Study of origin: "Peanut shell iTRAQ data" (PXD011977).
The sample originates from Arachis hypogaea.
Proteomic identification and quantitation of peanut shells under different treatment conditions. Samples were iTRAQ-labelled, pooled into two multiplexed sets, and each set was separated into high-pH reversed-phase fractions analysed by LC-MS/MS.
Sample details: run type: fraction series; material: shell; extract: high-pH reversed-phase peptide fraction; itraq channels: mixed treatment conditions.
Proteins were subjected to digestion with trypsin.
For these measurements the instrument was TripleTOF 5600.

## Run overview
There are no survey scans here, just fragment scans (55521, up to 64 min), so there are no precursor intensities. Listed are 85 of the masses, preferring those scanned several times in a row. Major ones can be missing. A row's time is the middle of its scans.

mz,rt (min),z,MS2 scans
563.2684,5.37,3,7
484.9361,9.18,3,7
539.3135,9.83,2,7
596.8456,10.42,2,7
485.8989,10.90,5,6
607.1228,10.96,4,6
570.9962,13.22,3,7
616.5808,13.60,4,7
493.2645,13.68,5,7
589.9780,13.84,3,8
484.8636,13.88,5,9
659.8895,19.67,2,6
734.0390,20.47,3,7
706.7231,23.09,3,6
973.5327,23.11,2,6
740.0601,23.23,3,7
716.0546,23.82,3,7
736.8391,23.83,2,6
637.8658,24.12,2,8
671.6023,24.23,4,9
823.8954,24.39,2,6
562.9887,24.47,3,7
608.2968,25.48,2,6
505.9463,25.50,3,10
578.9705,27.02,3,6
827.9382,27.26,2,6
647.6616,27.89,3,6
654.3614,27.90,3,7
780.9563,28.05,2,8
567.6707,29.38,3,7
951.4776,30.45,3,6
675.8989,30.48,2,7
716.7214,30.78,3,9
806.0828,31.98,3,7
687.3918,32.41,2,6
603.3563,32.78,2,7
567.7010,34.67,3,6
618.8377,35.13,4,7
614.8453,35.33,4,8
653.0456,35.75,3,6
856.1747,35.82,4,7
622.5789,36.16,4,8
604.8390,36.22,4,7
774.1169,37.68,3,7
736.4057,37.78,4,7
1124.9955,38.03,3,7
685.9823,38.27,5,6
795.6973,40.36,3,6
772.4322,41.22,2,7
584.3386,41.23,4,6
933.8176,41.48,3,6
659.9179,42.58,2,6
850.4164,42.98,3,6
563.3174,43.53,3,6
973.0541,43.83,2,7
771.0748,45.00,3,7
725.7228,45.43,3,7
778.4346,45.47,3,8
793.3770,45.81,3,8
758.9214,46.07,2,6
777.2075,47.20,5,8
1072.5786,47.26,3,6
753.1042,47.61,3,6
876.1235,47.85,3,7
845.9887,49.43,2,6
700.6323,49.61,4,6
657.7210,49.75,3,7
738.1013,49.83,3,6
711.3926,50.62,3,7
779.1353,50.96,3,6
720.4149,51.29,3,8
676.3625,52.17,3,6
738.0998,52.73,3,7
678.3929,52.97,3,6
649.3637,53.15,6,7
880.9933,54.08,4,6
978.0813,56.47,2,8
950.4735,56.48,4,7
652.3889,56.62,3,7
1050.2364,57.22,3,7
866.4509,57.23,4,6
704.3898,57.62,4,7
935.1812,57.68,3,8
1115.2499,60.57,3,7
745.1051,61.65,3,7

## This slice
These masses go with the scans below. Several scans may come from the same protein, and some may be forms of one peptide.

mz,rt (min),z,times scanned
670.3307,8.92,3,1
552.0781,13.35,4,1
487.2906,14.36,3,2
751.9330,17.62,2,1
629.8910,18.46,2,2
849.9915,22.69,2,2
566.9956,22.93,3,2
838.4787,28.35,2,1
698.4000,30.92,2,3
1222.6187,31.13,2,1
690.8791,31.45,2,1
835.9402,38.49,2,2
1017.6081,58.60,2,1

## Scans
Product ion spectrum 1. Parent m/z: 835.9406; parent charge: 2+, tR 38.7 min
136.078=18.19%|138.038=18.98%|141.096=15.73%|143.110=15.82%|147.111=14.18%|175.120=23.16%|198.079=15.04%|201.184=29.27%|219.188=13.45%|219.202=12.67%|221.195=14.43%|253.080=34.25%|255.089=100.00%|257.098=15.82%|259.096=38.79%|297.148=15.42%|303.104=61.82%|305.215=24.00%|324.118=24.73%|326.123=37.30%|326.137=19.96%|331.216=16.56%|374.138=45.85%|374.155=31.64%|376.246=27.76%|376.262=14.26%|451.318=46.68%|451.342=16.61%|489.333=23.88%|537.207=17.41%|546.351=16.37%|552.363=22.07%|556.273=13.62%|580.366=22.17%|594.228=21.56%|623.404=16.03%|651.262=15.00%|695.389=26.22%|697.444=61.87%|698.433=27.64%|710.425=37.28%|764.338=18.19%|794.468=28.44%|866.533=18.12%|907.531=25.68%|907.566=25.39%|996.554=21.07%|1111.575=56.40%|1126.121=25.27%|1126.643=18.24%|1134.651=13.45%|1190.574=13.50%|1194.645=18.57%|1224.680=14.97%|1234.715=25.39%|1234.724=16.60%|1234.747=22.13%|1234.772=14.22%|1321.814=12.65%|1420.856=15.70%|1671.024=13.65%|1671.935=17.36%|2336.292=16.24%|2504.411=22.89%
Proposed sequence: [Acetyl]-MEAYGGILVDEK[iTRAQ8plex]
Conf.: very strong, 99%
From: DNA replication licensing factor MCM6 (Ahy_A04g020726, A0A445DIN1)
Interpreted peaks:
136.078=18.19% imm. Y|138.038=18.98% ?|141.096=15.73% ?|143.110=15.82% ?|147.111=14.18% ?|175.120=23.16% ?|198.079=15.04% ?|201.184=29.27% ?|219.188=13.45% ?|219.202=12.67% ?|221.195=14.43% ?|253.080=34.25% ?|255.089=100.00% ?|257.098=15.82% ?|259.096=38.79% ?|297.148=15.42% ?|303.104=61.82% b2|305.215=24.00% tag ion|324.118=24.73% ?|326.123=37.30% ?|326.137=19.96% ?|331.216=16.56% ?|374.138=45.85% b3|374.155=31.64% ?|376.246=27.76% ?|376.262=14.26% ?|451.318=46.68% y1|451.342=16.61% ?|489.333=23.88% ?|537.207=17.41% b4|546.351=16.37% ?|552.363=22.07% ?|556.273=13.62% ?|580.366=22.17% y2|594.228=21.56% b5|623.404=16.03% ?|651.262=15.00% b6|695.389=26.22% y3|697.444=61.87% ?|698.433=27.64% ?|710.425=37.28% ?|764.338=18.19% b7|794.468=28.44% y4|866.533=18.12% ?|907.531=25.68% y5|907.566=25.39% ?|996.554=21.07% ?|1111.575=56.40% ?|1126.121=25.27% ?|1126.643=18.24% ?|1134.651=13.45% y8|1190.574=13.50% ?|1194.645=18.57% ?|1224.680=14.97% ?|1234.715=25.39% ?|1234.724=16.60% ?|1234.747=22.13% ?|1234.772=14.22% ?|1321.814=12.65% ?|1420.856=15.70% ?|1671.024=13.65% ?|1671.935=17.36% ?|2336.292=16.24% ?|2504.411=22.89% ?

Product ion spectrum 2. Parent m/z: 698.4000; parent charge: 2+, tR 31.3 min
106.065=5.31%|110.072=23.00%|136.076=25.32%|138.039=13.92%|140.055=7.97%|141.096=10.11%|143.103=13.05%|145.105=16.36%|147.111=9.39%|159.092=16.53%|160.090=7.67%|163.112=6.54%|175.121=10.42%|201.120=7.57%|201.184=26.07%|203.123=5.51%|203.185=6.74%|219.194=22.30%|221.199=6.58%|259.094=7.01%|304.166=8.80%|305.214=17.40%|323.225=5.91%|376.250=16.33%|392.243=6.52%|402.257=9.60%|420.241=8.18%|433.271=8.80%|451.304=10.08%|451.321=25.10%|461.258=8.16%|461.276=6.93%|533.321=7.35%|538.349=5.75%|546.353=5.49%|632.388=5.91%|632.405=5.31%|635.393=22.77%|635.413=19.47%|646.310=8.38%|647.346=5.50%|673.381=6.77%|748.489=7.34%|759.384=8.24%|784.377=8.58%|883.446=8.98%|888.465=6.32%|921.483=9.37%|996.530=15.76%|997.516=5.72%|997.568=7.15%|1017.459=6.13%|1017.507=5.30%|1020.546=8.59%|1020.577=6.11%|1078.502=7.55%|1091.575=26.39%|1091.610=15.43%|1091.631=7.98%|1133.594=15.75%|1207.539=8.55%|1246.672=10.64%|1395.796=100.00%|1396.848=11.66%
Proposed sequence: [iTRAQ8plex]-AGLAQSLFER
Conf.: strong, 90%
From: Uncharacterized protein (Ahy_Scaffold1g107042, A0A444WU83)
Interpreted peaks:
106.065=5.31% ?|110.072=23.00% ?|136.076=25.32% ?|138.039=13.92% ?|140.055=7.97% ?|141.096=10.11% ?|143.103=13.05% ?|145.105=16.36% ?|147.111=9.39% ?|159.092=16.53% ?|160.090=7.67% ?|163.112=6.54% ?|175.121=10.42% y1|201.120=7.57% ?|201.184=26.07% ?|203.123=5.51% ?|203.185=6.74% ?|219.194=22.30% ?|221.199=6.58% ?|259.094=7.01% ?|304.166=8.80% y2|305.214=17.40% tag ion|323.225=5.91% ?|376.250=16.33% b1|392.243=6.52% ?|402.257=9.60% ?|420.241=8.18% ?|433.271=8.80% b2|451.304=10.08% ?|451.321=25.10% ?|461.258=8.16% ?|461.276=6.93% ?|533.321=7.35% ?|538.349=5.75% ?|546.353=5.49% b3|632.388=5.91% ?|632.405=5.31% ?|635.393=22.77% ?|635.413=19.47% ?|646.310=8.38% ?|647.346=5.50% ?|673.381=6.77% ?|748.489=7.34% ?|759.384=8.24% ?|784.377=8.58% ?|883.446=8.98% ?|888.465=6.32% ?|921.483=9.37% ?|996.530=15.76% ?|997.516=5.72% ?|997.568=7.15% ?|1017.459=6.13% ?|1017.507=5.30% ?|1020.546=8.59% y9|1020.577=6.11% ?|1078.502=7.55% ?|1091.575=26.39% ?|1091.610=15.43% ?|1091.631=7.98% ?|1133.594=15.75% ?|1207.539=8.55% ?|1246.672=10.64% ?|1395.796=100.00% precursor|1396.848=11.66% ?

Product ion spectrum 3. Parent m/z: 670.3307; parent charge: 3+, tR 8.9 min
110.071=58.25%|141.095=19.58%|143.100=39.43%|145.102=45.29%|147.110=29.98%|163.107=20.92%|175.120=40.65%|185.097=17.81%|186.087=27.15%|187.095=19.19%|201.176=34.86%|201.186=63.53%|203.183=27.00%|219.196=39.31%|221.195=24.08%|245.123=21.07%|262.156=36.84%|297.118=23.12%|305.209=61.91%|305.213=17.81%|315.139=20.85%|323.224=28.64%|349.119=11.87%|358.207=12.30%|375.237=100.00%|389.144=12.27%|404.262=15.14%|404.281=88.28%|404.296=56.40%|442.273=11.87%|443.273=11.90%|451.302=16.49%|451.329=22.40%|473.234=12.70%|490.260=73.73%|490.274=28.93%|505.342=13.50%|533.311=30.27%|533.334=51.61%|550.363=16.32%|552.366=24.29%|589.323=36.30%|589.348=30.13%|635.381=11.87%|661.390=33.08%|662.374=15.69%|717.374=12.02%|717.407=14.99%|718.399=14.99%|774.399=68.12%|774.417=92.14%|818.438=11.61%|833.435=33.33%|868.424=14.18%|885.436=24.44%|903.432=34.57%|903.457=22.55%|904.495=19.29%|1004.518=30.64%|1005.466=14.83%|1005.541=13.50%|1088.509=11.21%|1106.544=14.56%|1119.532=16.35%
Proposed sequence: [iTRAQ8plex]-VEQGN[Deamidated]GN[Deamidated]TEGQVDISR
Conf.: strong, 95%
From: SLH domain-containing protein (Ahy_B05g073956, A0A444YXI4)
Interpreted peaks:
110.071=58.25% ?|141.095=19.58% ?|143.100=39.43% ?|145.102=45.29% ?|147.110=29.98% ?|163.107=20.92% ?|175.120=40.65% y1|185.097=17.81% ?|186.087=27.15% ?|187.095=19.19% ?|201.176=34.86% ?|201.186=63.53% ?|203.183=27.00% ?|219.196=39.31% ?|221.195=24.08% ?|245.123=21.07% y2-NH3|262.156=36.84% y2|297.118=23.12% ?|305.209=61.91% ?|305.213=17.81% tag ion|315.139=20.85% ?|323.224=28.64% ?|349.119=11.87% ?|358.207=12.30% y3-NH3|375.237=100.00% y3|389.144=12.27% ?|404.262=15.14% ?|404.281=88.28% b1|404.296=56.40% ?|442.273=11.87% ?|443.273=11.90% ?|451.302=16.49% ?|451.329=22.40% ?|473.234=12.70% y4-NH3|490.260=73.73% y4|490.274=28.93% ?|505.342=13.50% ?|533.311=30.27% ?|533.334=51.61% b2|550.363=16.32% ?|552.366=24.29% ?|589.323=36.30% y5|589.348=30.13% ?|635.381=11.87% ?|661.390=33.08% b3|662.374=15.69% ?|717.374=12.02% ?|717.407=14.99% ?|718.399=14.99% b4|774.399=68.12% ?|774.417=92.14% y7|818.438=11.61% ?|833.435=33.33% b5|868.424=14.18% ?|885.436=24.44% y8-H2O|903.432=34.57% ?|903.457=22.55% y8|904.495=19.29% ?|1004.518=30.64% y9|1005.466=14.83% b7|1005.541=13.50% ?|1088.509=11.21% b8-H2O|1106.544=14.56% b8|1119.532=16.35% y10

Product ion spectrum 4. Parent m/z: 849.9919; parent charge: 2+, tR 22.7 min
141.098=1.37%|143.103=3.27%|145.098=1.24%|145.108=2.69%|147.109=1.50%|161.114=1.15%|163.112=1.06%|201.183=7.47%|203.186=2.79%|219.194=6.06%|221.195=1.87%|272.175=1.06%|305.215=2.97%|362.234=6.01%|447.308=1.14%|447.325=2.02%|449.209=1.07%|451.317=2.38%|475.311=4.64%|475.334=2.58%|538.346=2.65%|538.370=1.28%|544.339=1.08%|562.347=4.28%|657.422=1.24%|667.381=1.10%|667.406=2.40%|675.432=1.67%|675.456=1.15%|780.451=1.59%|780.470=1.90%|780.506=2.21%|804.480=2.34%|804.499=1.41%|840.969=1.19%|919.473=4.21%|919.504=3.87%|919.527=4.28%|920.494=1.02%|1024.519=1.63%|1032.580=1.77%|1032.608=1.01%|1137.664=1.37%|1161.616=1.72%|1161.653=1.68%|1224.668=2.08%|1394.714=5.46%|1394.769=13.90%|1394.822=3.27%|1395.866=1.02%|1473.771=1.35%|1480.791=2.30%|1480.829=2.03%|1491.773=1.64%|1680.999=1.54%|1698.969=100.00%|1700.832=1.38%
Proposed sequence: [iTRAQ8plex]-GLSLEDIESK[iTRAQ8plex]
Conf.: very strong, 99%
From: Major facilitator superfamily (MFS) profile domain-containing protein (Ahy_B03g068351, A0A445A9K9)
Interpreted peaks:
141.098=1.37% ?|143.103=3.27% ?|145.098=1.24% ?|145.108=2.69% ?|147.109=1.50% ?|161.114=1.15% ?|163.112=1.06% ?|201.183=7.47% ?|203.186=2.79% ?|219.194=6.06% ?|221.195=1.87% ?|272.175=1.06% ?|305.215=2.97% ?|362.234=6.01% b1|447.308=1.14% ?|447.325=2.02% a2|449.209=1.07% ?|451.317=2.38% y1|475.311=4.64% b2|475.334=2.58% ?|538.346=2.65% y2|538.370=1.28% ?|544.339=1.08% b3-H2O|562.347=4.28% b3|657.422=1.24% b4-H2O|667.381=1.10% y3|667.406=2.40% ?|675.432=1.67% b4|675.456=1.15% ?|780.451=1.59% ?|780.470=1.90% y4|780.506=2.21% ?|804.480=2.34% b5|804.499=1.41% ?|840.969=1.19% precursor-H2O²⁺|919.473=4.21% ?|919.504=3.87% b6|919.527=4.28% ?|920.494=1.02% ?|1024.519=1.63% ?|1032.580=1.77% b7|1032.608=1.01% ?|1137.664=1.37% ?|1161.616=1.72% b8|1161.653=1.68% ?|1224.668=2.08% y8|1394.714=5.46% ?|1394.769=13.90% ?|1394.822=3.27% ?|1395.866=1.02% ?|1473.771=1.35% ?|1480.791=2.30% ?|1480.829=2.03% ?|1491.773=1.64% ?|1680.999=1.54% ?|1698.969=100.00% precursor|1700.832=1.38% ?

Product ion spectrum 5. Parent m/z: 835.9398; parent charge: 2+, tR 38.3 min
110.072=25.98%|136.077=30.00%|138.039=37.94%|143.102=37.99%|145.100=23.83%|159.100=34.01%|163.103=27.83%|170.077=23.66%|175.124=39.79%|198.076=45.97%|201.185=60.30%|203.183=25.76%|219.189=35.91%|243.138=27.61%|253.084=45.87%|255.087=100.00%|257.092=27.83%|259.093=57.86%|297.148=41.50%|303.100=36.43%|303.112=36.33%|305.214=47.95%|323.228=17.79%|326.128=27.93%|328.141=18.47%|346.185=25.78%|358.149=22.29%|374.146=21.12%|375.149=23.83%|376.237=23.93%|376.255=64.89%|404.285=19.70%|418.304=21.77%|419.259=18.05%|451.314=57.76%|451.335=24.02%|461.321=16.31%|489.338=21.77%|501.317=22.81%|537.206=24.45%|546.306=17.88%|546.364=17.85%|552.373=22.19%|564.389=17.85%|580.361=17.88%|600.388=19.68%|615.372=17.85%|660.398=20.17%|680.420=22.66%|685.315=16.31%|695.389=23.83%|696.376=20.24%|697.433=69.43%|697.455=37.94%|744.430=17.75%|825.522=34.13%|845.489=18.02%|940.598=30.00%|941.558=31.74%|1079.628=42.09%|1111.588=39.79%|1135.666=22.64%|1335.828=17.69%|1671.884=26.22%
Same precursor as scan 1 and at about the same time. Recurring here: that scan's b2, b4, y1, y2 and y3.
Proposed sequence: [Acetyl]-MEAYGGILVDEK[iTRAQ8plex]
Conf.: strong, 90%
From: DNA replication licensing factor MCM6 (Ahy_A04g020726, A0A445DIN1)
Interpreted peaks:
110.072=25.98% ?|136.077=30.00% imm. Y|138.039=37.94% ?|143.102=37.99% ?|145.100=23.83% ?|159.100=34.01% ?|163.103=27.83% ?|170.077=23.66% ?|175.124=39.79% ?|198.076=45.97% ?|201.185=60.30% ?|203.183=25.76% ?|219.189=35.91% ?|243.138=27.61% ?|253.084=45.87% ?|255.087=100.00% ?|257.092=27.83% ?|259.093=57.86% ?|297.148=41.50% ?|303.100=36.43% b2|303.112=36.33% ?|305.214=47.95% tag ion|323.228=17.79% ?|326.128=27.93% ?|328.141=18.47% ?|346.185=25.78% ?|358.149=22.29% ?|374.146=21.12% ?|375.149=23.83% ?|376.237=23.93% ?|376.255=64.89% ?|404.285=19.70% ?|418.304=21.77% ?|419.259=18.05% ?|451.314=57.76% y1|451.335=24.02% ?|461.321=16.31% ?|489.338=21.77% ?|501.317=22.81% ?|537.206=24.45% b4|546.306=17.88% ?|546.364=17.85% ?|552.373=22.19% ?|564.389=17.85% ?|580.361=17.88% y2|600.388=19.68% ?|615.372=17.85% ?|660.398=20.17% ?|680.420=22.66% ?|685.315=16.31% ?|695.389=23.83% y3|696.376=20.24% ?|697.433=69.43% ?|697.455=37.94% ?|744.430=17.75% ?|825.522=34.13% ?|845.489=18.02% ?|940.598=30.00% ?|941.558=31.74% ?|1079.628=42.09% ?|1111.588=39.79% ?|1135.666=22.64% ?|1335.828=17.69% ?|1671.884=26.22% ?

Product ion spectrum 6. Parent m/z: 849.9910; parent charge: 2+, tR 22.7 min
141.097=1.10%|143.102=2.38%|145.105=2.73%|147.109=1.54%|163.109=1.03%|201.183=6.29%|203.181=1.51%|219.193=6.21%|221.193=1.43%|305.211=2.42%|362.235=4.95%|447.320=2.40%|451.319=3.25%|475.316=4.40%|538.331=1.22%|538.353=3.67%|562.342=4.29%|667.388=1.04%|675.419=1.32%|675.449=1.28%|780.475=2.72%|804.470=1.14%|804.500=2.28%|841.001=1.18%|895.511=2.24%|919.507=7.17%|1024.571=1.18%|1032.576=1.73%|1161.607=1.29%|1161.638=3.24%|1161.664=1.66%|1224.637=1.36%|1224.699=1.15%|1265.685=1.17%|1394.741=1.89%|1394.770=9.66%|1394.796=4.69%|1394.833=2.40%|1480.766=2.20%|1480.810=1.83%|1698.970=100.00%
The same precursor as scan 4 and at about the same time. The peaks in common include that scan's b5, b6, b7, b8, y1, y2, y3 and y4.
Proposed sequence: [iTRAQ8plex]-GLSLEDIESK[iTRAQ8plex]
Conf.: very strong, 99%
From: Major facilitator superfamily (MFS) profile domain-containing protein (Ahy_B03g068351, A0A445A9K9)
Interpreted peaks:
141.097=1.10% ?|143.102=2.38% ?|145.105=2.73% ?|147.109=1.54% ?|163.109=1.03% ?|201.183=6.29% ?|203.181=1.51% ?|219.193=6.21% ?|221.193=1.43% ?|305.211=2.42% tag ion|362.235=4.95% b1|447.320=2.40% a2|451.319=3.25% y1|475.316=4.40% b2|538.331=1.22% ?|538.353=3.67% y2|562.342=4.29% b3|667.388=1.04% y3|675.419=1.32% ?|675.449=1.28% ?|780.475=2.72% y4|804.470=1.14% b5|804.500=2.28% ?|841.001=1.18% precursor-H2O²⁺|895.511=2.24% y5|919.507=7.17% b6|1024.571=1.18% ?|1032.576=1.73% b7|1161.607=1.29% ?|1161.638=3.24% b8|1161.664=1.66% ?|1224.637=1.36% ?|1224.699=1.15% ?|1265.685=1.17% ?|1394.741=1.89% ?|1394.770=9.66% ?|1394.796=4.69% ?|1394.833=2.40% ?|1480.766=2.20% ?|1480.810=1.83% ?|1698.970=100.00% precursor

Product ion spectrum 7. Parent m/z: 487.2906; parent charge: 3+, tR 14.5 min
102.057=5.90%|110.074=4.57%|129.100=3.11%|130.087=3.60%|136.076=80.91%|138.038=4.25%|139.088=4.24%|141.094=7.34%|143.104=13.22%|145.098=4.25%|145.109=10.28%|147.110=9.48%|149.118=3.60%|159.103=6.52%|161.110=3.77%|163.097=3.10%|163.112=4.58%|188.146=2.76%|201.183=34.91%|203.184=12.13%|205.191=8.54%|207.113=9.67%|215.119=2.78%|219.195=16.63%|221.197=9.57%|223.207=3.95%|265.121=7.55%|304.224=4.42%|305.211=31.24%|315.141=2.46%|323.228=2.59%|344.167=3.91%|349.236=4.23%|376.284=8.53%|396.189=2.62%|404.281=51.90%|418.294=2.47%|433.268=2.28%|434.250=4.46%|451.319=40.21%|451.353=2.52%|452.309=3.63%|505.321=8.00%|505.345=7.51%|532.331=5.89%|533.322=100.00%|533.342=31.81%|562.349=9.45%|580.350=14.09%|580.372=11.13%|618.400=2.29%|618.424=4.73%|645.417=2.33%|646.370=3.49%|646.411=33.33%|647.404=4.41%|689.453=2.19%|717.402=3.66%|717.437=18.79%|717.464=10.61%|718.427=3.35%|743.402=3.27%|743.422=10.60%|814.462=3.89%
Proposed sequence: [iTRAQ8plex]-VEIAYEK[iTRAQ8plex]
Conf.: very strong, 99%
From: SLH domain-containing protein (Ahy_B05g073956, A0A444YXI4)
Interpreted peaks:
102.057=5.90% ?|110.074=4.57% ?|129.100=3.11% ?|130.087=3.60% ?|136.076=80.91% imm. Y|138.038=4.25% ?|139.088=4.24% ?|141.094=7.34% ?|143.104=13.22% ?|145.098=4.25% ?|145.109=10.28% ?|147.110=9.48% ?|149.118=3.60% ?|159.103=6.52% ?|161.110=3.77% ?|163.097=3.10% ?|163.112=4.58% ?|188.146=2.76% ?|201.183=34.91% ?|203.184=12.13% ?|205.191=8.54% ?|207.113=9.67% ?|215.119=2.78% ?|219.195=16.63% ?|221.197=9.57% ?|223.207=3.95% ?|265.121=7.55% ?|304.224=4.42% ?|305.211=31.24% tag ion|315.141=2.46% ?|323.228=2.59% ?|344.167=3.91% ?|349.236=4.23% ?|376.284=8.53% a1|396.189=2.62% ?|404.281=51.90% b1|418.294=2.47% ?|433.268=2.28% ?|434.250=4.46% ?|451.319=40.21% y1|451.353=2.52% ?|452.309=3.63% ?|505.321=8.00% a2|505.345=7.51% ?|532.331=5.89% ?|533.322=100.00% b2|533.342=31.81% ?|562.349=9.45% y2-H2O|580.350=14.09% ?|580.372=11.13% y2|618.400=2.29% ?|618.424=4.73% a3|645.417=2.33% ?|646.370=3.49% ?|646.411=33.33% b3|647.404=4.41% ?|689.453=2.19% a4|717.402=3.66% ?|717.437=18.79% b4|717.464=10.61% ?|718.427=3.35% ?|743.402=3.27% ?|743.422=10.60% y3|814.462=3.89% y4

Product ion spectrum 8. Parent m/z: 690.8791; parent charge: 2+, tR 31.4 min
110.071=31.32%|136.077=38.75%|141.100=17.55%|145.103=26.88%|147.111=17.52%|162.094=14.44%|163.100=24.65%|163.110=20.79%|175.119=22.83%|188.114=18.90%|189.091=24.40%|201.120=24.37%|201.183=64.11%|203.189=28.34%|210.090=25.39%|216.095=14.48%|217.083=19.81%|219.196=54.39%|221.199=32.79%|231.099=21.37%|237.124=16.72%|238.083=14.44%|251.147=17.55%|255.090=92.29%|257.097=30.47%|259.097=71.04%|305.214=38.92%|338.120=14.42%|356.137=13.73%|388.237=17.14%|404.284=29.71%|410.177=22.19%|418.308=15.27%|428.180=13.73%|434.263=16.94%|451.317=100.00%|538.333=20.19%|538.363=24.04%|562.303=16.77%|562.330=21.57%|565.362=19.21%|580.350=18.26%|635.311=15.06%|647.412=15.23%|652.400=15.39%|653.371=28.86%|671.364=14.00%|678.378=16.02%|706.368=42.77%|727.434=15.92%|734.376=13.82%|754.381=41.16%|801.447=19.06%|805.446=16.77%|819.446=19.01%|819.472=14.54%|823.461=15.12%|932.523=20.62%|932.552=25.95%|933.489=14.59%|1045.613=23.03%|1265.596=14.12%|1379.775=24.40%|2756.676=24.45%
Proposed sequence: [iTRAQ8plex]-QELGSLISET
Conf.: very weak, 30%
From: Protein BCCIP homolog (Ahy_A03g012541, A0A445DTK5), if the peptide is right
Interpreted peaks:
110.071=31.32% ?|136.077=38.75% ?|141.100=17.55% ?|145.103=26.88% ?|147.111=17.52% ?|162.094=14.44% ?|163.100=24.65% ?|163.110=20.79% ?|175.119=22.83% ?|188.114=18.90% ?|189.091=24.40% ?|201.120=24.37% ?|201.183=64.11% ?|203.189=28.34% ?|210.090=25.39% ?|216.095=14.48% ?|217.083=19.81% ?|219.196=54.39% ?|221.199=32.79% ?|231.099=21.37% y2-H2O|237.124=16.72% ?|238.083=14.44% ?|251.147=17.55% ?|255.090=92.29% ?|257.097=30.47% ?|259.097=71.04% ?|305.214=38.92% ?|338.120=14.42% ?|356.137=13.73% ?|388.237=17.14% ?|404.284=29.71% ?|410.177=22.19% ?|418.308=15.27% ?|428.180=13.73% ?|434.263=16.94% ?|451.317=100.00% ?|538.333=20.19% ?|538.363=24.04% ?|562.303=16.77% b2|562.330=21.57% ?|565.362=19.21% ?|580.350=18.26% ?|635.311=15.06% ?|647.412=15.23% a3|652.400=15.39% ?|653.371=28.86% ?|671.364=14.00% ?|678.378=16.02% ?|706.368=42.77% y7|727.434=15.92% ?|734.376=13.82% ?|754.381=41.16% ?|801.447=19.06% b5-H2O|805.446=16.77% ?|819.446=19.01% b5|819.472=14.54% ?|823.461=15.12% ?|932.523=20.62% b6|932.552=25.95% ?|933.489=14.59% ?|1045.613=23.03% b7|1265.596=14.12% ?|1379.775=24.40% ?|2756.676=24.45% ?

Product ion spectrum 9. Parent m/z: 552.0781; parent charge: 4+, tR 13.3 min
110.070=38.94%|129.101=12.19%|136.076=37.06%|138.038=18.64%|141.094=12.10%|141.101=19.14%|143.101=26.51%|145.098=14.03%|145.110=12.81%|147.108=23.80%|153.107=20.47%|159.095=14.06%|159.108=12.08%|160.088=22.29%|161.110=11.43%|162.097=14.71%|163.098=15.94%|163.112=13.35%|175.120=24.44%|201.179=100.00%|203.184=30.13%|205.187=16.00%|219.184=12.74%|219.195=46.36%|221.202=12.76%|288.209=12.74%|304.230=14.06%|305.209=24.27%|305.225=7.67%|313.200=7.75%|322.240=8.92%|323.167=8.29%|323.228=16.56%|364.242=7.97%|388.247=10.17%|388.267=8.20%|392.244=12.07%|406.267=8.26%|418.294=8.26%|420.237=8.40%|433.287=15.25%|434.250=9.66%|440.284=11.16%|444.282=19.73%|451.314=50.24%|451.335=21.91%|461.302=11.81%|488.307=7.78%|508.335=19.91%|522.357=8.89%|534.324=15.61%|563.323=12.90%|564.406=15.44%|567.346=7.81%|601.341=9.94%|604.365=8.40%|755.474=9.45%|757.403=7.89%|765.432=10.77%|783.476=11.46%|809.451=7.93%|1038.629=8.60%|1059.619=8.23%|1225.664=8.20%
Proposed sequence: [iTRAQ8plex]-TQC[Carbamidomethyl]VK[iTRAQ8plex]TLSDLK[iTRAQ8plex]
Conf.: weak, 40%
From: Transposase MuDR plant domain-containing protein (Ahy_A10g050573, A0A445B9R6), if the peptide is right
Interpreted peaks:
110.070=38.94% ?|129.101=12.19% ?|136.076=37.06% ?|138.038=18.64% ?|141.094=12.10% ?|141.101=19.14% ?|143.101=26.51% ?|145.098=14.03% ?|145.110=12.81% ?|147.108=23.80% ?|153.107=20.47% ?|159.095=14.06% ?|159.108=12.08% ?|160.088=22.29% ?|161.110=11.43% ?|162.097=14.71% ?|163.098=15.94% ?|163.112=13.35% ?|175.120=24.44% ?|201.179=100.00% ?|203.184=30.13% ?|205.187=16.00% ?|219.184=12.74% ?|219.195=46.36% ?|221.202=12.76% ?|288.209=12.74% ?|304.230=14.06% ?|305.209=24.27% ?|305.225=7.67% ?|313.200=7.75% ?|322.240=8.92% ?|323.167=8.29% ?|323.228=16.56% ?|364.242=7.97% ?|388.247=10.17% ?|388.267=8.20% ?|392.244=12.07% ?|406.267=8.26% b1|418.294=8.26% ?|420.237=8.40% ?|433.287=15.25% ?|434.250=9.66% ?|440.284=11.16% y5²⁺|444.282=19.73% ?|451.314=50.24% y1|451.335=21.91% ?|461.302=11.81% ?|488.307=7.78% ?|508.335=19.91% ?|522.357=8.89% ?|534.324=15.61% b2|563.323=12.90% ?|564.406=15.44% y2|567.346=7.81% ?|601.341=9.94% ?|604.365=8.40% b5-H2O²⁺|755.474=9.45% ?|757.403=7.89% ?|765.432=10.77% ?|783.476=11.46% ?|809.451=7.93% ?|1038.629=8.60% ?|1059.619=8.23% ?|1225.664=8.20% ?

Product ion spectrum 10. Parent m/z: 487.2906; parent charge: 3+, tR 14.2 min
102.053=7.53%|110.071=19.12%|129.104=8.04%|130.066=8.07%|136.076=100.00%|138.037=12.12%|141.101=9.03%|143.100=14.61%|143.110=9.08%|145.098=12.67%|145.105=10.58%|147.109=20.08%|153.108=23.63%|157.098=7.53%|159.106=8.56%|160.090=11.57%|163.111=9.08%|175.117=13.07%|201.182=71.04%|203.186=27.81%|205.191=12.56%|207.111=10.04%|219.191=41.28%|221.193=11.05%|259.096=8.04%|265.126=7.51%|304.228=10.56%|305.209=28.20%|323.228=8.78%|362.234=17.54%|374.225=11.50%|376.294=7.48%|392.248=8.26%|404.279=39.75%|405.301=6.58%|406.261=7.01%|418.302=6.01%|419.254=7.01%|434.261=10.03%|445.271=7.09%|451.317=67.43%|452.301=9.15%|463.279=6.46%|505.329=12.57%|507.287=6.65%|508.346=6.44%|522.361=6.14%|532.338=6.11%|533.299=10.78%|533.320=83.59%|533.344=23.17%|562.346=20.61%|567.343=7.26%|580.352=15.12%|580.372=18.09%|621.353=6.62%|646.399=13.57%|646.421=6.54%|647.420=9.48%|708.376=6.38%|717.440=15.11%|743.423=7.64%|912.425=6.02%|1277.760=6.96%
The same precursor as scan 7 and at about the same time. Recurring here: scan 7's b1, b2, b3, b4, y1 and y3.
Proposed sequence: [iTRAQ8plex]-VEIAYEK[iTRAQ8plex]
Conf.: very strong, 99%
From: SLH domain-containing protein (Ahy_B05g073956, A0A444YXI4)
Interpreted peaks:
102.053=7.53% imm. E|110.071=19.12% ?|129.104=8.04% ?|130.066=8.07% ?|136.076=100.00% imm. Y|138.037=12.12% ?|141.101=9.03% ?|143.100=14.61% ?|143.110=9.08% ?|145.098=12.67% ?|145.105=10.58% ?|147.109=20.08% ?|153.108=23.63% ?|157.098=7.53% ?|159.106=8.56% ?|160.090=11.57% ?|163.111=9.08% ?|175.117=13.07% ?|201.182=71.04% ?|203.186=27.81% ?|205.191=12.56% ?|207.111=10.04% ?|219.191=41.28% ?|221.193=11.05% ?|259.096=8.04% ?|265.126=7.51% ?|304.228=10.56% ?|305.209=28.20% tag ion|323.228=8.78% ?|362.234=17.54% ?|374.225=11.50% ?|376.294=7.48% ?|392.248=8.26% ?|404.279=39.75% b1|405.301=6.58% ?|406.261=7.01% ?|418.302=6.01% ?|419.254=7.01% ?|434.261=10.03% ?|445.271=7.09% ?|451.317=67.43% y1|452.301=9.15% ?|463.279=6.46% ?|505.329=12.57% a2|507.287=6.65% ?|508.346=6.44% ?|522.361=6.14% ?|532.338=6.11% ?|533.299=10.78% ?|533.320=83.59% b2|533.344=23.17% ?|562.346=20.61% y2-H2O|567.343=7.26% ?|580.352=15.12% y2|580.372=18.09% ?|621.353=6.62% ?|646.399=13.57% b3|646.421=6.54% ?|647.420=9.48% ?|708.376=6.38% ?|717.440=15.11% b4|743.423=7.64% y3|912.425=6.02% ?|1277.760=6.96% ?

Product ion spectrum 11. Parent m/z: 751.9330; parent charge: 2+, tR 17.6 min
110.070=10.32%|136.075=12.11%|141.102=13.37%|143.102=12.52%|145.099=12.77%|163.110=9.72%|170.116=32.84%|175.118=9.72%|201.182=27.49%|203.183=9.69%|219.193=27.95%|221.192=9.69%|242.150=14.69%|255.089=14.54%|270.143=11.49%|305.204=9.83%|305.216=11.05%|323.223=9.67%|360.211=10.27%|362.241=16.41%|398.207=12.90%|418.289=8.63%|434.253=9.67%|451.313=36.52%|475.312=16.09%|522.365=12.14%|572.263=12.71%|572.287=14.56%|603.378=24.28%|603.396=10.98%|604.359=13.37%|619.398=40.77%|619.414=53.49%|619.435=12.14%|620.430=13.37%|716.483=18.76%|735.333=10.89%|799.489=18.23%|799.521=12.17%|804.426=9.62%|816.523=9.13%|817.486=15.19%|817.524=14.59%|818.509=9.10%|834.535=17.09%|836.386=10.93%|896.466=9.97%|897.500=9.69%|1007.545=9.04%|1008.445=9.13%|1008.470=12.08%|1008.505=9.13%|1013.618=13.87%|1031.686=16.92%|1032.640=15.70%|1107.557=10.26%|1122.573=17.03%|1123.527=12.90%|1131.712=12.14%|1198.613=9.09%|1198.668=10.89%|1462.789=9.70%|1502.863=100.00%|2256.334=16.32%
Proposed sequence: [iTRAQ8plex]-TSILAAANPAGGR
Conf.: weak, 60%
From: DNA replication licensing factor MCM6 (Ahy_A04g020726, A0A445DIN1), if the peptide is right
Interpreted peaks:
110.070=10.32% ?|136.075=12.11% ?|141.102=13.37% ?|143.102=12.52% ?|145.099=12.77% ?|163.110=9.72% ?|170.116=32.84% ?|175.118=9.72% y1|201.182=27.49% ?|203.183=9.69% ?|219.193=27.95% ?|221.192=9.69% ?|242.150=14.69% ?|255.089=14.54% ?|270.143=11.49% ?|305.204=9.83% ?|305.216=11.05% ?|323.223=9.67% ?|360.211=10.27% ?|362.241=16.41% ?|398.207=12.90% ?|418.289=8.63% ?|434.253=9.67% ?|451.313=36.52% ?|475.312=16.09% ?|522.365=12.14% ?|572.263=12.71% ?|572.287=14.56% ?|603.378=24.28% ?|603.396=10.98% ?|604.359=13.37% ?|619.398=40.77% ?|619.414=53.49% ?|619.435=12.14% ?|620.430=13.37% ?|716.483=18.76% ?|735.333=10.89% ?|799.489=18.23% ?|799.521=12.17% ?|804.426=9.62% ?|816.523=9.13% ?|817.486=15.19% ?|817.524=14.59% ?|818.509=9.10% ?|834.535=17.09% ?|836.386=10.93% ?|896.466=9.97% ?|897.500=9.69% y10|1007.545=9.04% ?|1008.445=9.13% ?|1008.470=12.08% ?|1008.505=9.13% ?|1013.618=13.87% ?|1031.686=16.92% ?|1032.640=15.70% ?|1107.557=10.26% ?|1122.573=17.03% ?|1123.527=12.90% ?|1131.712=12.14% ?|1198.613=9.09% ?|1198.668=10.89% ?|1462.789=9.70% ?|1502.863=100.00% precursor|2256.334=16.32% ?

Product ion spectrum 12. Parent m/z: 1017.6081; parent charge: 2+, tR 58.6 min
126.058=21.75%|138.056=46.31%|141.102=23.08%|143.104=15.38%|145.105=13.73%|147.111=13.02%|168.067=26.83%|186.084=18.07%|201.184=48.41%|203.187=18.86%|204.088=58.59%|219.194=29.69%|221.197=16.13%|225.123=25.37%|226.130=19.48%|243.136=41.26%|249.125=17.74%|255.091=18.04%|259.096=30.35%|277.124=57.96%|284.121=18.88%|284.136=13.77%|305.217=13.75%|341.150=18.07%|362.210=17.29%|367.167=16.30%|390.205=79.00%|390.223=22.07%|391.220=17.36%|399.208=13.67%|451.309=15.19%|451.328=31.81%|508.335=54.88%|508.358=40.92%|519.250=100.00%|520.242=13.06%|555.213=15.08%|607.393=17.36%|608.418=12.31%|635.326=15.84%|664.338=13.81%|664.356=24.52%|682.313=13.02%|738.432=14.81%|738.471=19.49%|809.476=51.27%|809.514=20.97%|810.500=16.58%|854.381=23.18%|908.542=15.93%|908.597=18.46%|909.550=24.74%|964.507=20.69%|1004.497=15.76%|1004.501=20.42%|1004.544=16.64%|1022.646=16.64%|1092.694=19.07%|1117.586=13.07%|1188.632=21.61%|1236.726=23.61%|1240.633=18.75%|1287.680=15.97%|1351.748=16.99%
Proposed sequence: no confident match

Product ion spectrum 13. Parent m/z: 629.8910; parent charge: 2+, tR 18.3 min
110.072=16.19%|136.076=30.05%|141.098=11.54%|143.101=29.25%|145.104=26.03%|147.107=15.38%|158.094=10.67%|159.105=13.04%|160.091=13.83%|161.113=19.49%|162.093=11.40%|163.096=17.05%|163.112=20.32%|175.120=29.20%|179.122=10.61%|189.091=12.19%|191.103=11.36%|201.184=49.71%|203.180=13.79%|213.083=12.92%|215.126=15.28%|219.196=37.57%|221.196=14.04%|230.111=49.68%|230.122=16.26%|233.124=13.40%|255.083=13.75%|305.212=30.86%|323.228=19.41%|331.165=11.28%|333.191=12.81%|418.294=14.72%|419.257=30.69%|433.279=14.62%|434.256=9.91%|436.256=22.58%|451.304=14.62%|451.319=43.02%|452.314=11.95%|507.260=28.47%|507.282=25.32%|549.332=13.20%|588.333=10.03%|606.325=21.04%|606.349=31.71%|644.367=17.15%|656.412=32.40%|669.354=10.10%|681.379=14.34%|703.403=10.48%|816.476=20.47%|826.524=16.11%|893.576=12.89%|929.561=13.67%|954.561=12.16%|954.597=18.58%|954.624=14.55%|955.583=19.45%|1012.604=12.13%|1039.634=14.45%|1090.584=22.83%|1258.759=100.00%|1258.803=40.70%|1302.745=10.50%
Proposed sequence: [iTRAQ8plex]-QGIPLITGR
Conf.: strong, 90%
From: Cytochrome b559 subunit alpha (Ahy_A05g024840, A0A445D768)
Interpreted peaks:
110.072=16.19% ?|136.076=30.05% ?|141.098=11.54% ?|143.101=29.25% ?|145.104=26.03% ?|147.107=15.38% ?|158.094=10.67% y1-NH3|159.105=13.04% ?|160.091=13.83% ?|161.113=19.49% ?|162.093=11.40% ?|163.096=17.05% ?|163.112=20.32% ?|175.120=29.20% y1|179.122=10.61% ?|189.091=12.19% ?|191.103=11.36% ?|201.184=49.71% ?|203.180=13.79% ?|213.083=12.92% ?|215.126=15.28% y4-NH3²⁺|219.196=37.57% ?|221.196=14.04% ?|230.111=49.68% ?|230.122=16.26% ?|233.124=13.40% ?|255.083=13.75% ?|305.212=30.86% ?|323.228=19.41% ?|331.165=11.28% ?|333.191=12.81% y3|418.294=14.72% ?|419.257=30.69% ?|433.279=14.62% b1|434.256=9.91% ?|436.256=22.58% ?|451.304=14.62% ?|451.319=43.02% ?|452.314=11.95% ?|507.260=28.47% ?|507.282=25.32% ?|549.332=13.20% ?|588.333=10.03% ?|606.325=21.04% ?|606.349=31.71% ?|644.367=17.15% ?|656.412=32.40% y6|669.354=10.10% ?|681.379=14.34% ?|703.403=10.48% ?|816.476=20.47% ?|826.524=16.11% y8|893.576=12.89% ?|929.561=13.67% ?|954.561=12.16% ?|954.597=18.58% ?|954.624=14.55% ?|955.583=19.45% ?|1012.604=12.13% ?|1039.634=14.45% ?|1090.584=22.83% ?|1258.759=100.00% ?|1258.803=40.70% ?|1302.745=10.50% ?

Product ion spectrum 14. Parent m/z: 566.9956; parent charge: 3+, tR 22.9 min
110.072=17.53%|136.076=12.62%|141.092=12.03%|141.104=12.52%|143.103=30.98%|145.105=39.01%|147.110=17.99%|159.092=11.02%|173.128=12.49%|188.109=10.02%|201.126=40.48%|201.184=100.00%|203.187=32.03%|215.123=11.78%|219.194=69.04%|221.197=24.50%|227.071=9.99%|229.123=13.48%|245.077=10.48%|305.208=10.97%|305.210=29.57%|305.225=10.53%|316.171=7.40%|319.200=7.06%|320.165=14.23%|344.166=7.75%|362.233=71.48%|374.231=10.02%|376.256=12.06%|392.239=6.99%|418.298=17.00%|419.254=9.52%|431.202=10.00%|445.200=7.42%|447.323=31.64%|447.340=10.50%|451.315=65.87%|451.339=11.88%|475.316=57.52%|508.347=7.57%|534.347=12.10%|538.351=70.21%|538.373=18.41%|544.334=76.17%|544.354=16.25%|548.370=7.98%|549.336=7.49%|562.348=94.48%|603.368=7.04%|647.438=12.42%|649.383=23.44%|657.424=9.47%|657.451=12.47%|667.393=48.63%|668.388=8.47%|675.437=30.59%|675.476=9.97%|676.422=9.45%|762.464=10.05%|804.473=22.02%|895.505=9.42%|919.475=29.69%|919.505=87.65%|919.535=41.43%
Same neutral mass as scan 6, at another charge and at about the same time. The peaks in common include scan 6's b2, b3, b5, b6, y1, y2, y3 and y5.
Proposed sequence: [iTRAQ8plex]-GLSLEDIESK[iTRAQ8plex]
Conf.: very strong, 99%
From: Major facilitator superfamily (MFS) profile domain-containing protein (Ahy_B03g068351, A0A445A9K9)
Interpreted peaks:
110.072=17.53% ?|136.076=12.62% ?|141.092=12.03% ?|141.104=12.52% ?|143.103=30.98% ?|145.105=39.01% ?|147.110=17.99% ?|159.092=11.02% ?|173.128=12.49% ?|188.109=10.02% ?|201.126=40.48% ?|201.184=100.00% ?|203.187=32.03% ?|215.123=11.78% ?|219.194=69.04% ?|221.197=24.50% ?|227.071=9.99% ?|229.123=13.48% ?|245.077=10.48% internal ED|305.208=10.97% ?|305.210=29.57% tag ion|305.225=10.53% ?|316.171=7.40% ?|319.200=7.06% ?|320.165=14.23% ?|344.166=7.75% ?|362.233=71.48% b1|374.231=10.02% ?|376.256=12.06% ?|392.239=6.99% ?|418.298=17.00% ?|419.254=9.52% ?|431.202=10.00% ?|445.200=7.42% ?|447.323=31.64% a2|447.340=10.50% ?|451.315=65.87% y1|451.339=11.88% ?|475.316=57.52% b2|508.347=7.57% ?|534.347=12.10% a3|538.351=70.21% y2|538.373=18.41% ?|544.334=76.17% b3-H2O|544.354=16.25% ?|548.370=7.98% ?|549.336=7.49% ?|562.348=94.48% b3|603.368=7.04% ?|647.438=12.42% a4|649.383=23.44% y3-H2O|657.424=9.47% b4-H2O|657.451=12.47% ?|667.393=48.63% y3|668.388=8.47% ?|675.437=30.59% b4|675.476=9.97% ?|676.422=9.45% ?|762.464=10.05% y4-H2O|804.473=22.02% b5|895.505=9.42% y5|919.475=29.69% ?|919.505=87.65% b6|919.535=41.43% ?

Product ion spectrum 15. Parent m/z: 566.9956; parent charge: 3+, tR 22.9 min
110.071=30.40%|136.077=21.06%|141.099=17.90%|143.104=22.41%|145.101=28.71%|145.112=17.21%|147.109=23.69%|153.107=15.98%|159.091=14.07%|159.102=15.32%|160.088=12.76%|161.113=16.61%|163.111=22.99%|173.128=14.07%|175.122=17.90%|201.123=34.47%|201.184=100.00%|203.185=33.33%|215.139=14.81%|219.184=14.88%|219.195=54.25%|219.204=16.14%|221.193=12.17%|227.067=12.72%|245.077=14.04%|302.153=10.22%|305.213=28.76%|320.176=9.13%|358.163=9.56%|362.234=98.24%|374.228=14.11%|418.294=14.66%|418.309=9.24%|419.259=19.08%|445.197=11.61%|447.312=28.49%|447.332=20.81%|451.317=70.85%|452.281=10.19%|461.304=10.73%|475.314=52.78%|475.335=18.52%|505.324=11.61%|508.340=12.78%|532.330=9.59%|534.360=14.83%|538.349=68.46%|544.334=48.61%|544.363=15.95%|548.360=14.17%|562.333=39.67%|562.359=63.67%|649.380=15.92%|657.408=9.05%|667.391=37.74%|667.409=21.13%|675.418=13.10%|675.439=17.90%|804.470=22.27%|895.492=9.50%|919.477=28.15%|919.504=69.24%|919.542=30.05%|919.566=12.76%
Same precursor as scan 14 and at about the same time. The peaks in common include scan 14's b3, b4, b5, b6, y1, y2, y3 and y5.
Proposed sequence: [iTRAQ8plex]-GLSLEDIESK[iTRAQ8plex]
Conf.: very strong, 99%
From: Major facilitator superfamily (MFS) profile domain-containing protein (Ahy_B03g068351, A0A445A9K9)
Interpreted peaks:
110.071=30.40% ?|136.077=21.06% ?|141.099=17.90% ?|143.104=22.41% ?|145.101=28.71% ?|145.112=17.21% ?|147.109=23.69% ?|153.107=15.98% ?|159.091=14.07% ?|159.102=15.32% ?|160.088=12.76% ?|161.113=16.61% ?|163.111=22.99% ?|173.128=14.07% ?|175.122=17.90% ?|201.123=34.47% ?|201.184=100.00% ?|203.185=33.33% ?|215.139=14.81% ?|219.184=14.88% ?|219.195=54.25% ?|219.204=16.14% ?|221.193=12.17% ?|227.067=12.72% ?|245.077=14.04% ?|302.153=10.22% ?|305.213=28.76% tag ion|320.176=9.13% ?|358.163=9.56% internal LED|362.234=98.24% b1|374.228=14.11% ?|418.294=14.66% ?|418.309=9.24% ?|419.259=19.08% ?|445.197=11.61% ?|447.312=28.49% ?|447.332=20.81% ?|451.317=70.85% y1|452.281=10.19% ?|461.304=10.73% ?|475.314=52.78% b2|475.335=18.52% ?|505.324=11.61% ?|508.340=12.78% ?|532.330=9.59% ?|534.360=14.83% a3|538.349=68.46% y2|544.334=48.61% b3-H2O|544.363=15.95% ?|548.360=14.17% ?|562.333=39.67% ?|562.359=63.67% b3|649.380=15.92% y3-H2O|657.408=9.05% ?|667.391=37.74% y3|667.409=21.13% ?|675.418=13.10% ?|675.439=17.90% b4|804.470=22.27% b5|895.492=9.50% y5|919.477=28.15% ?|919.504=69.24% b6|919.542=30.05% ?|919.566=12.76% ?

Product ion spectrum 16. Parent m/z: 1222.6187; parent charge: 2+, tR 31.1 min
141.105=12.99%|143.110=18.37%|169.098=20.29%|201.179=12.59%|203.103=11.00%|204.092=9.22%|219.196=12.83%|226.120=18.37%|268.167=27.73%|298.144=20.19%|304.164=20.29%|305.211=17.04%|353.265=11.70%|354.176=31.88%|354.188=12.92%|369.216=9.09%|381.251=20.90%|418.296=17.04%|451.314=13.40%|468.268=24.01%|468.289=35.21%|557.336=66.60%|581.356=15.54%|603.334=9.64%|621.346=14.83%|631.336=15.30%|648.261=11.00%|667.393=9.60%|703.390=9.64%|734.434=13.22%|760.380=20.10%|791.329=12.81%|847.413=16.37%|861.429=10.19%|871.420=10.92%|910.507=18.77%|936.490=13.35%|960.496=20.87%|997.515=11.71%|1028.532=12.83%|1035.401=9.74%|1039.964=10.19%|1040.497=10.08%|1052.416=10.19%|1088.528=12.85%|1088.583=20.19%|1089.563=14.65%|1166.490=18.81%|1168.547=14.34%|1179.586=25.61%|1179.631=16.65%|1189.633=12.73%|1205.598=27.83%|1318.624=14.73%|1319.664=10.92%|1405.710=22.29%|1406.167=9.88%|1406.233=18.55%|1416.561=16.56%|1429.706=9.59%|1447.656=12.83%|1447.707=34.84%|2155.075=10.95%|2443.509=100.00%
Proposed sequence: [iTRAQ8plex]-YYESLQTEESPQQPAVLSA
Conf.: very strong, 99%
From: sulfate adenylyltransferase (Ahy_A04g017428, A0A445DB21)
Interpreted peaks:
141.105=12.99% ?|143.110=18.37% ?|169.098=20.29% ?|201.179=12.59% ?|203.103=11.00% ?|204.092=9.22% ?|219.196=12.83% ?|226.120=18.37% ?|268.167=27.73% internal PAV|298.144=20.19% ?|304.164=20.29% ?|305.211=17.04% tag ion|353.265=11.70% ?|354.176=31.88% internal PQQ|354.188=12.92% ?|369.216=9.09% ?|381.251=20.90% internal PAVL|418.296=17.04% ?|451.314=13.40% ?|468.268=24.01% b1|468.289=35.21% ?|557.336=66.60% y6|581.356=15.54% ?|603.334=9.64% a2|621.346=14.83% ?|631.336=15.30% b2|648.261=11.00% ?|667.393=9.60% ?|703.390=9.64% ?|734.434=13.22% ?|760.380=20.10% b3|791.329=12.81% ?|847.413=16.37% b4|861.429=10.19% ?|871.420=10.92% ?|910.507=18.77% y9|936.490=13.35% ?|960.496=20.87% b5|997.515=11.71% y10|1028.532=12.83% ?|1035.401=9.74% ?|1039.964=10.19% ?|1040.497=10.08% ?|1052.416=10.19% ?|1088.528=12.85% ?|1088.583=20.19% ?|1089.563=14.65% ?|1166.490=18.81% ?|1168.547=14.34% ?|1179.586=25.61% ?|1179.631=16.65% ?|1189.633=12.73% ?|1205.598=27.83% ?|1318.624=14.73% b8|1319.664=10.92% ?|1405.710=22.29% ?|1406.167=9.88% ?|1406.233=18.55% ?|1416.561=16.56% ?|1429.706=9.59% b9-H2O|1447.656=12.83% ?|1447.707=34.84% b9|2155.075=10.95% b16|2443.509=100.00% ?

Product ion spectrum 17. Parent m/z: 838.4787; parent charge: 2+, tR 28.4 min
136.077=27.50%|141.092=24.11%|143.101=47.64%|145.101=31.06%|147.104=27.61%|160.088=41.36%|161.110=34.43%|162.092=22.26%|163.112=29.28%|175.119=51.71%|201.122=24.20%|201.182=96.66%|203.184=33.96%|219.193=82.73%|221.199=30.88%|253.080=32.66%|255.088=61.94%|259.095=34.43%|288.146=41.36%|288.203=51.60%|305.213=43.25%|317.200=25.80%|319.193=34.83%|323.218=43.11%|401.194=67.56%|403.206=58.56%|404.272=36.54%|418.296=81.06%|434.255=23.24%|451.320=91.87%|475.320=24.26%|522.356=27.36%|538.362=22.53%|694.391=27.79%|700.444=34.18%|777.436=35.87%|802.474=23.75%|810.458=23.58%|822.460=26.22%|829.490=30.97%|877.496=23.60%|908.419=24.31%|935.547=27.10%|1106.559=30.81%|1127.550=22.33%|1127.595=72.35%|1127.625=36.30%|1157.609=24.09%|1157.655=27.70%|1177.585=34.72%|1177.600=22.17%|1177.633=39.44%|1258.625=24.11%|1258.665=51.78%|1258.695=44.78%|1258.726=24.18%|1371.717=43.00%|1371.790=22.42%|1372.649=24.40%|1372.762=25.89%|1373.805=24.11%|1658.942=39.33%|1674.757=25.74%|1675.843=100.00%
Proposed sequence: [iTRAQ8plex]-LTAQEEVALELR
Conf.: moderate, 75%
From: Uncharacterized protein (Ahy_Scaffold1g107042, A0A444WU83), if the peptide is right
Interpreted peaks:
136.077=27.50% ?|141.092=24.11% ?|143.101=47.64% ?|145.101=31.06% ?|147.104=27.61% ?|160.088=41.36% ?|161.110=34.43% ?|162.092=22.26% ?|163.112=29.28% ?|175.119=51.71% y1|201.122=24.20% ?|201.182=96.66% ?|203.184=33.96% ?|219.193=82.73% ?|221.199=30.88% ?|253.080=32.66% ?|255.088=61.94% ?|259.095=34.43% ?|288.146=41.36% ?|288.203=51.60% y2|305.213=43.25% tag ion|317.200=25.80% ?|319.193=34.83% ?|323.218=43.11% ?|401.194=67.56% ?|403.206=58.56% ?|404.272=36.54% ?|418.296=81.06% b1|434.255=23.24% ?|451.320=91.87% ?|475.320=24.26% ?|522.356=27.36% ?|538.362=22.53% ?|694.391=27.79% ?|700.444=34.18% y6|777.436=35.87% ?|802.474=23.75% ?|810.458=23.58% ?|822.460=26.22% ?|829.490=30.97% y7|877.496=23.60% ?|908.419=24.31% ?|935.547=27.10% ?|1106.559=30.81% ?|1127.550=22.33% ?|1127.595=72.35% ?|1127.625=36.30% ?|1157.609=24.09% y10|1157.655=27.70% ?|1177.585=34.72% ?|1177.600=22.17% ?|1177.633=39.44% ?|1258.625=24.11% ?|1258.665=51.78% y11|1258.695=44.78% ?|1258.726=24.18% ?|1371.717=43.00% b10-NH3|1371.790=22.42% ?|1372.649=24.40% ?|1372.762=25.89% ?|1373.805=24.11% ?|1658.942=39.33% ?|1674.757=25.74% ?|1675.843=100.00% ?

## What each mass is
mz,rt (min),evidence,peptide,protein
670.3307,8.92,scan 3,[iTRAQ8plex]-VEQGN[Deamidated]GN[Deamidated]TEGQVDISR,SLH domain-containing protein (A0A444YXI4)
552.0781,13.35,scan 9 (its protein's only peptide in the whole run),[iTRAQ8plex]-TQC[Carbamidomethyl]VK[iTRAQ8plex]TLSDLK[iTRAQ8plex] (only a guess),"Transposase MuDR plant domain-containing protein (A0A445B9R6), if the peptide is right (rests on one peptide)"
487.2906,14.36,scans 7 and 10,[iTRAQ8plex]-VEIAYEK[iTRAQ8plex],SLH domain-containing protein (A0A444YXI4)
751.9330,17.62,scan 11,[iTRAQ8plex]-TSILAAANPAGGR (uncertain),"DNA replication licensing factor MCM6 (A0A445DIN1), if the peptide is right"
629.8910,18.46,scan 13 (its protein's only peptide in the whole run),[iTRAQ8plex]-QGIPLITGR,Cytochrome b559 subunit alpha (A0A445D768) (rests on one peptide)
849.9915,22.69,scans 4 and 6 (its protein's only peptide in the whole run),[iTRAQ8plex]-GLSLEDIESK[iTRAQ8plex],Major facilitator superfamily (MFS) profile domain-containing protein (A0A445A9K9) (rests on one peptide)
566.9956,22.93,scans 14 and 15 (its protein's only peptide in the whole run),[iTRAQ8plex]-GLSLEDIESK[iTRAQ8plex],Major facilitator superfamily (MFS) profile domain-containing protein (A0A445A9K9) (rests on one peptide)
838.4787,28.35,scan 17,[iTRAQ8plex]-LTAQEEVALELR (uncertain),"Uncharacterized protein (A0A444WU83), if the peptide is right"
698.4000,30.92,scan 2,[iTRAQ8plex]-AGLAQSLFER,Uncharacterized protein (A0A444WU83)
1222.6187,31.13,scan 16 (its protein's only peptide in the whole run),[iTRAQ8plex]-YYESLQTEESPQQPAVLSA,sulfate adenylyltransferase (A0A445DB21) (rests on one peptide)
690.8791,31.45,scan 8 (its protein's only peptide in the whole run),[iTRAQ8plex]-QELGSLISET (only a guess),"Protein BCCIP homolog (A0A445DTK5), if the peptide is right (rests on one peptide)"
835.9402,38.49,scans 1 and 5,[Acetyl]-MEAYGGILVDEK[iTRAQ8plex],DNA replication licensing factor MCM6 (A0A445DIN1)
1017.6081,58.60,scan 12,unknown,-

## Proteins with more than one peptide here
- Scans 3, 7 and 10: 2 peptides of SLH domain-containing protein (Ahy_B05g073956, A0A444YXI4). These scans cover residues 155-170 and 745-751 of its 950 residues.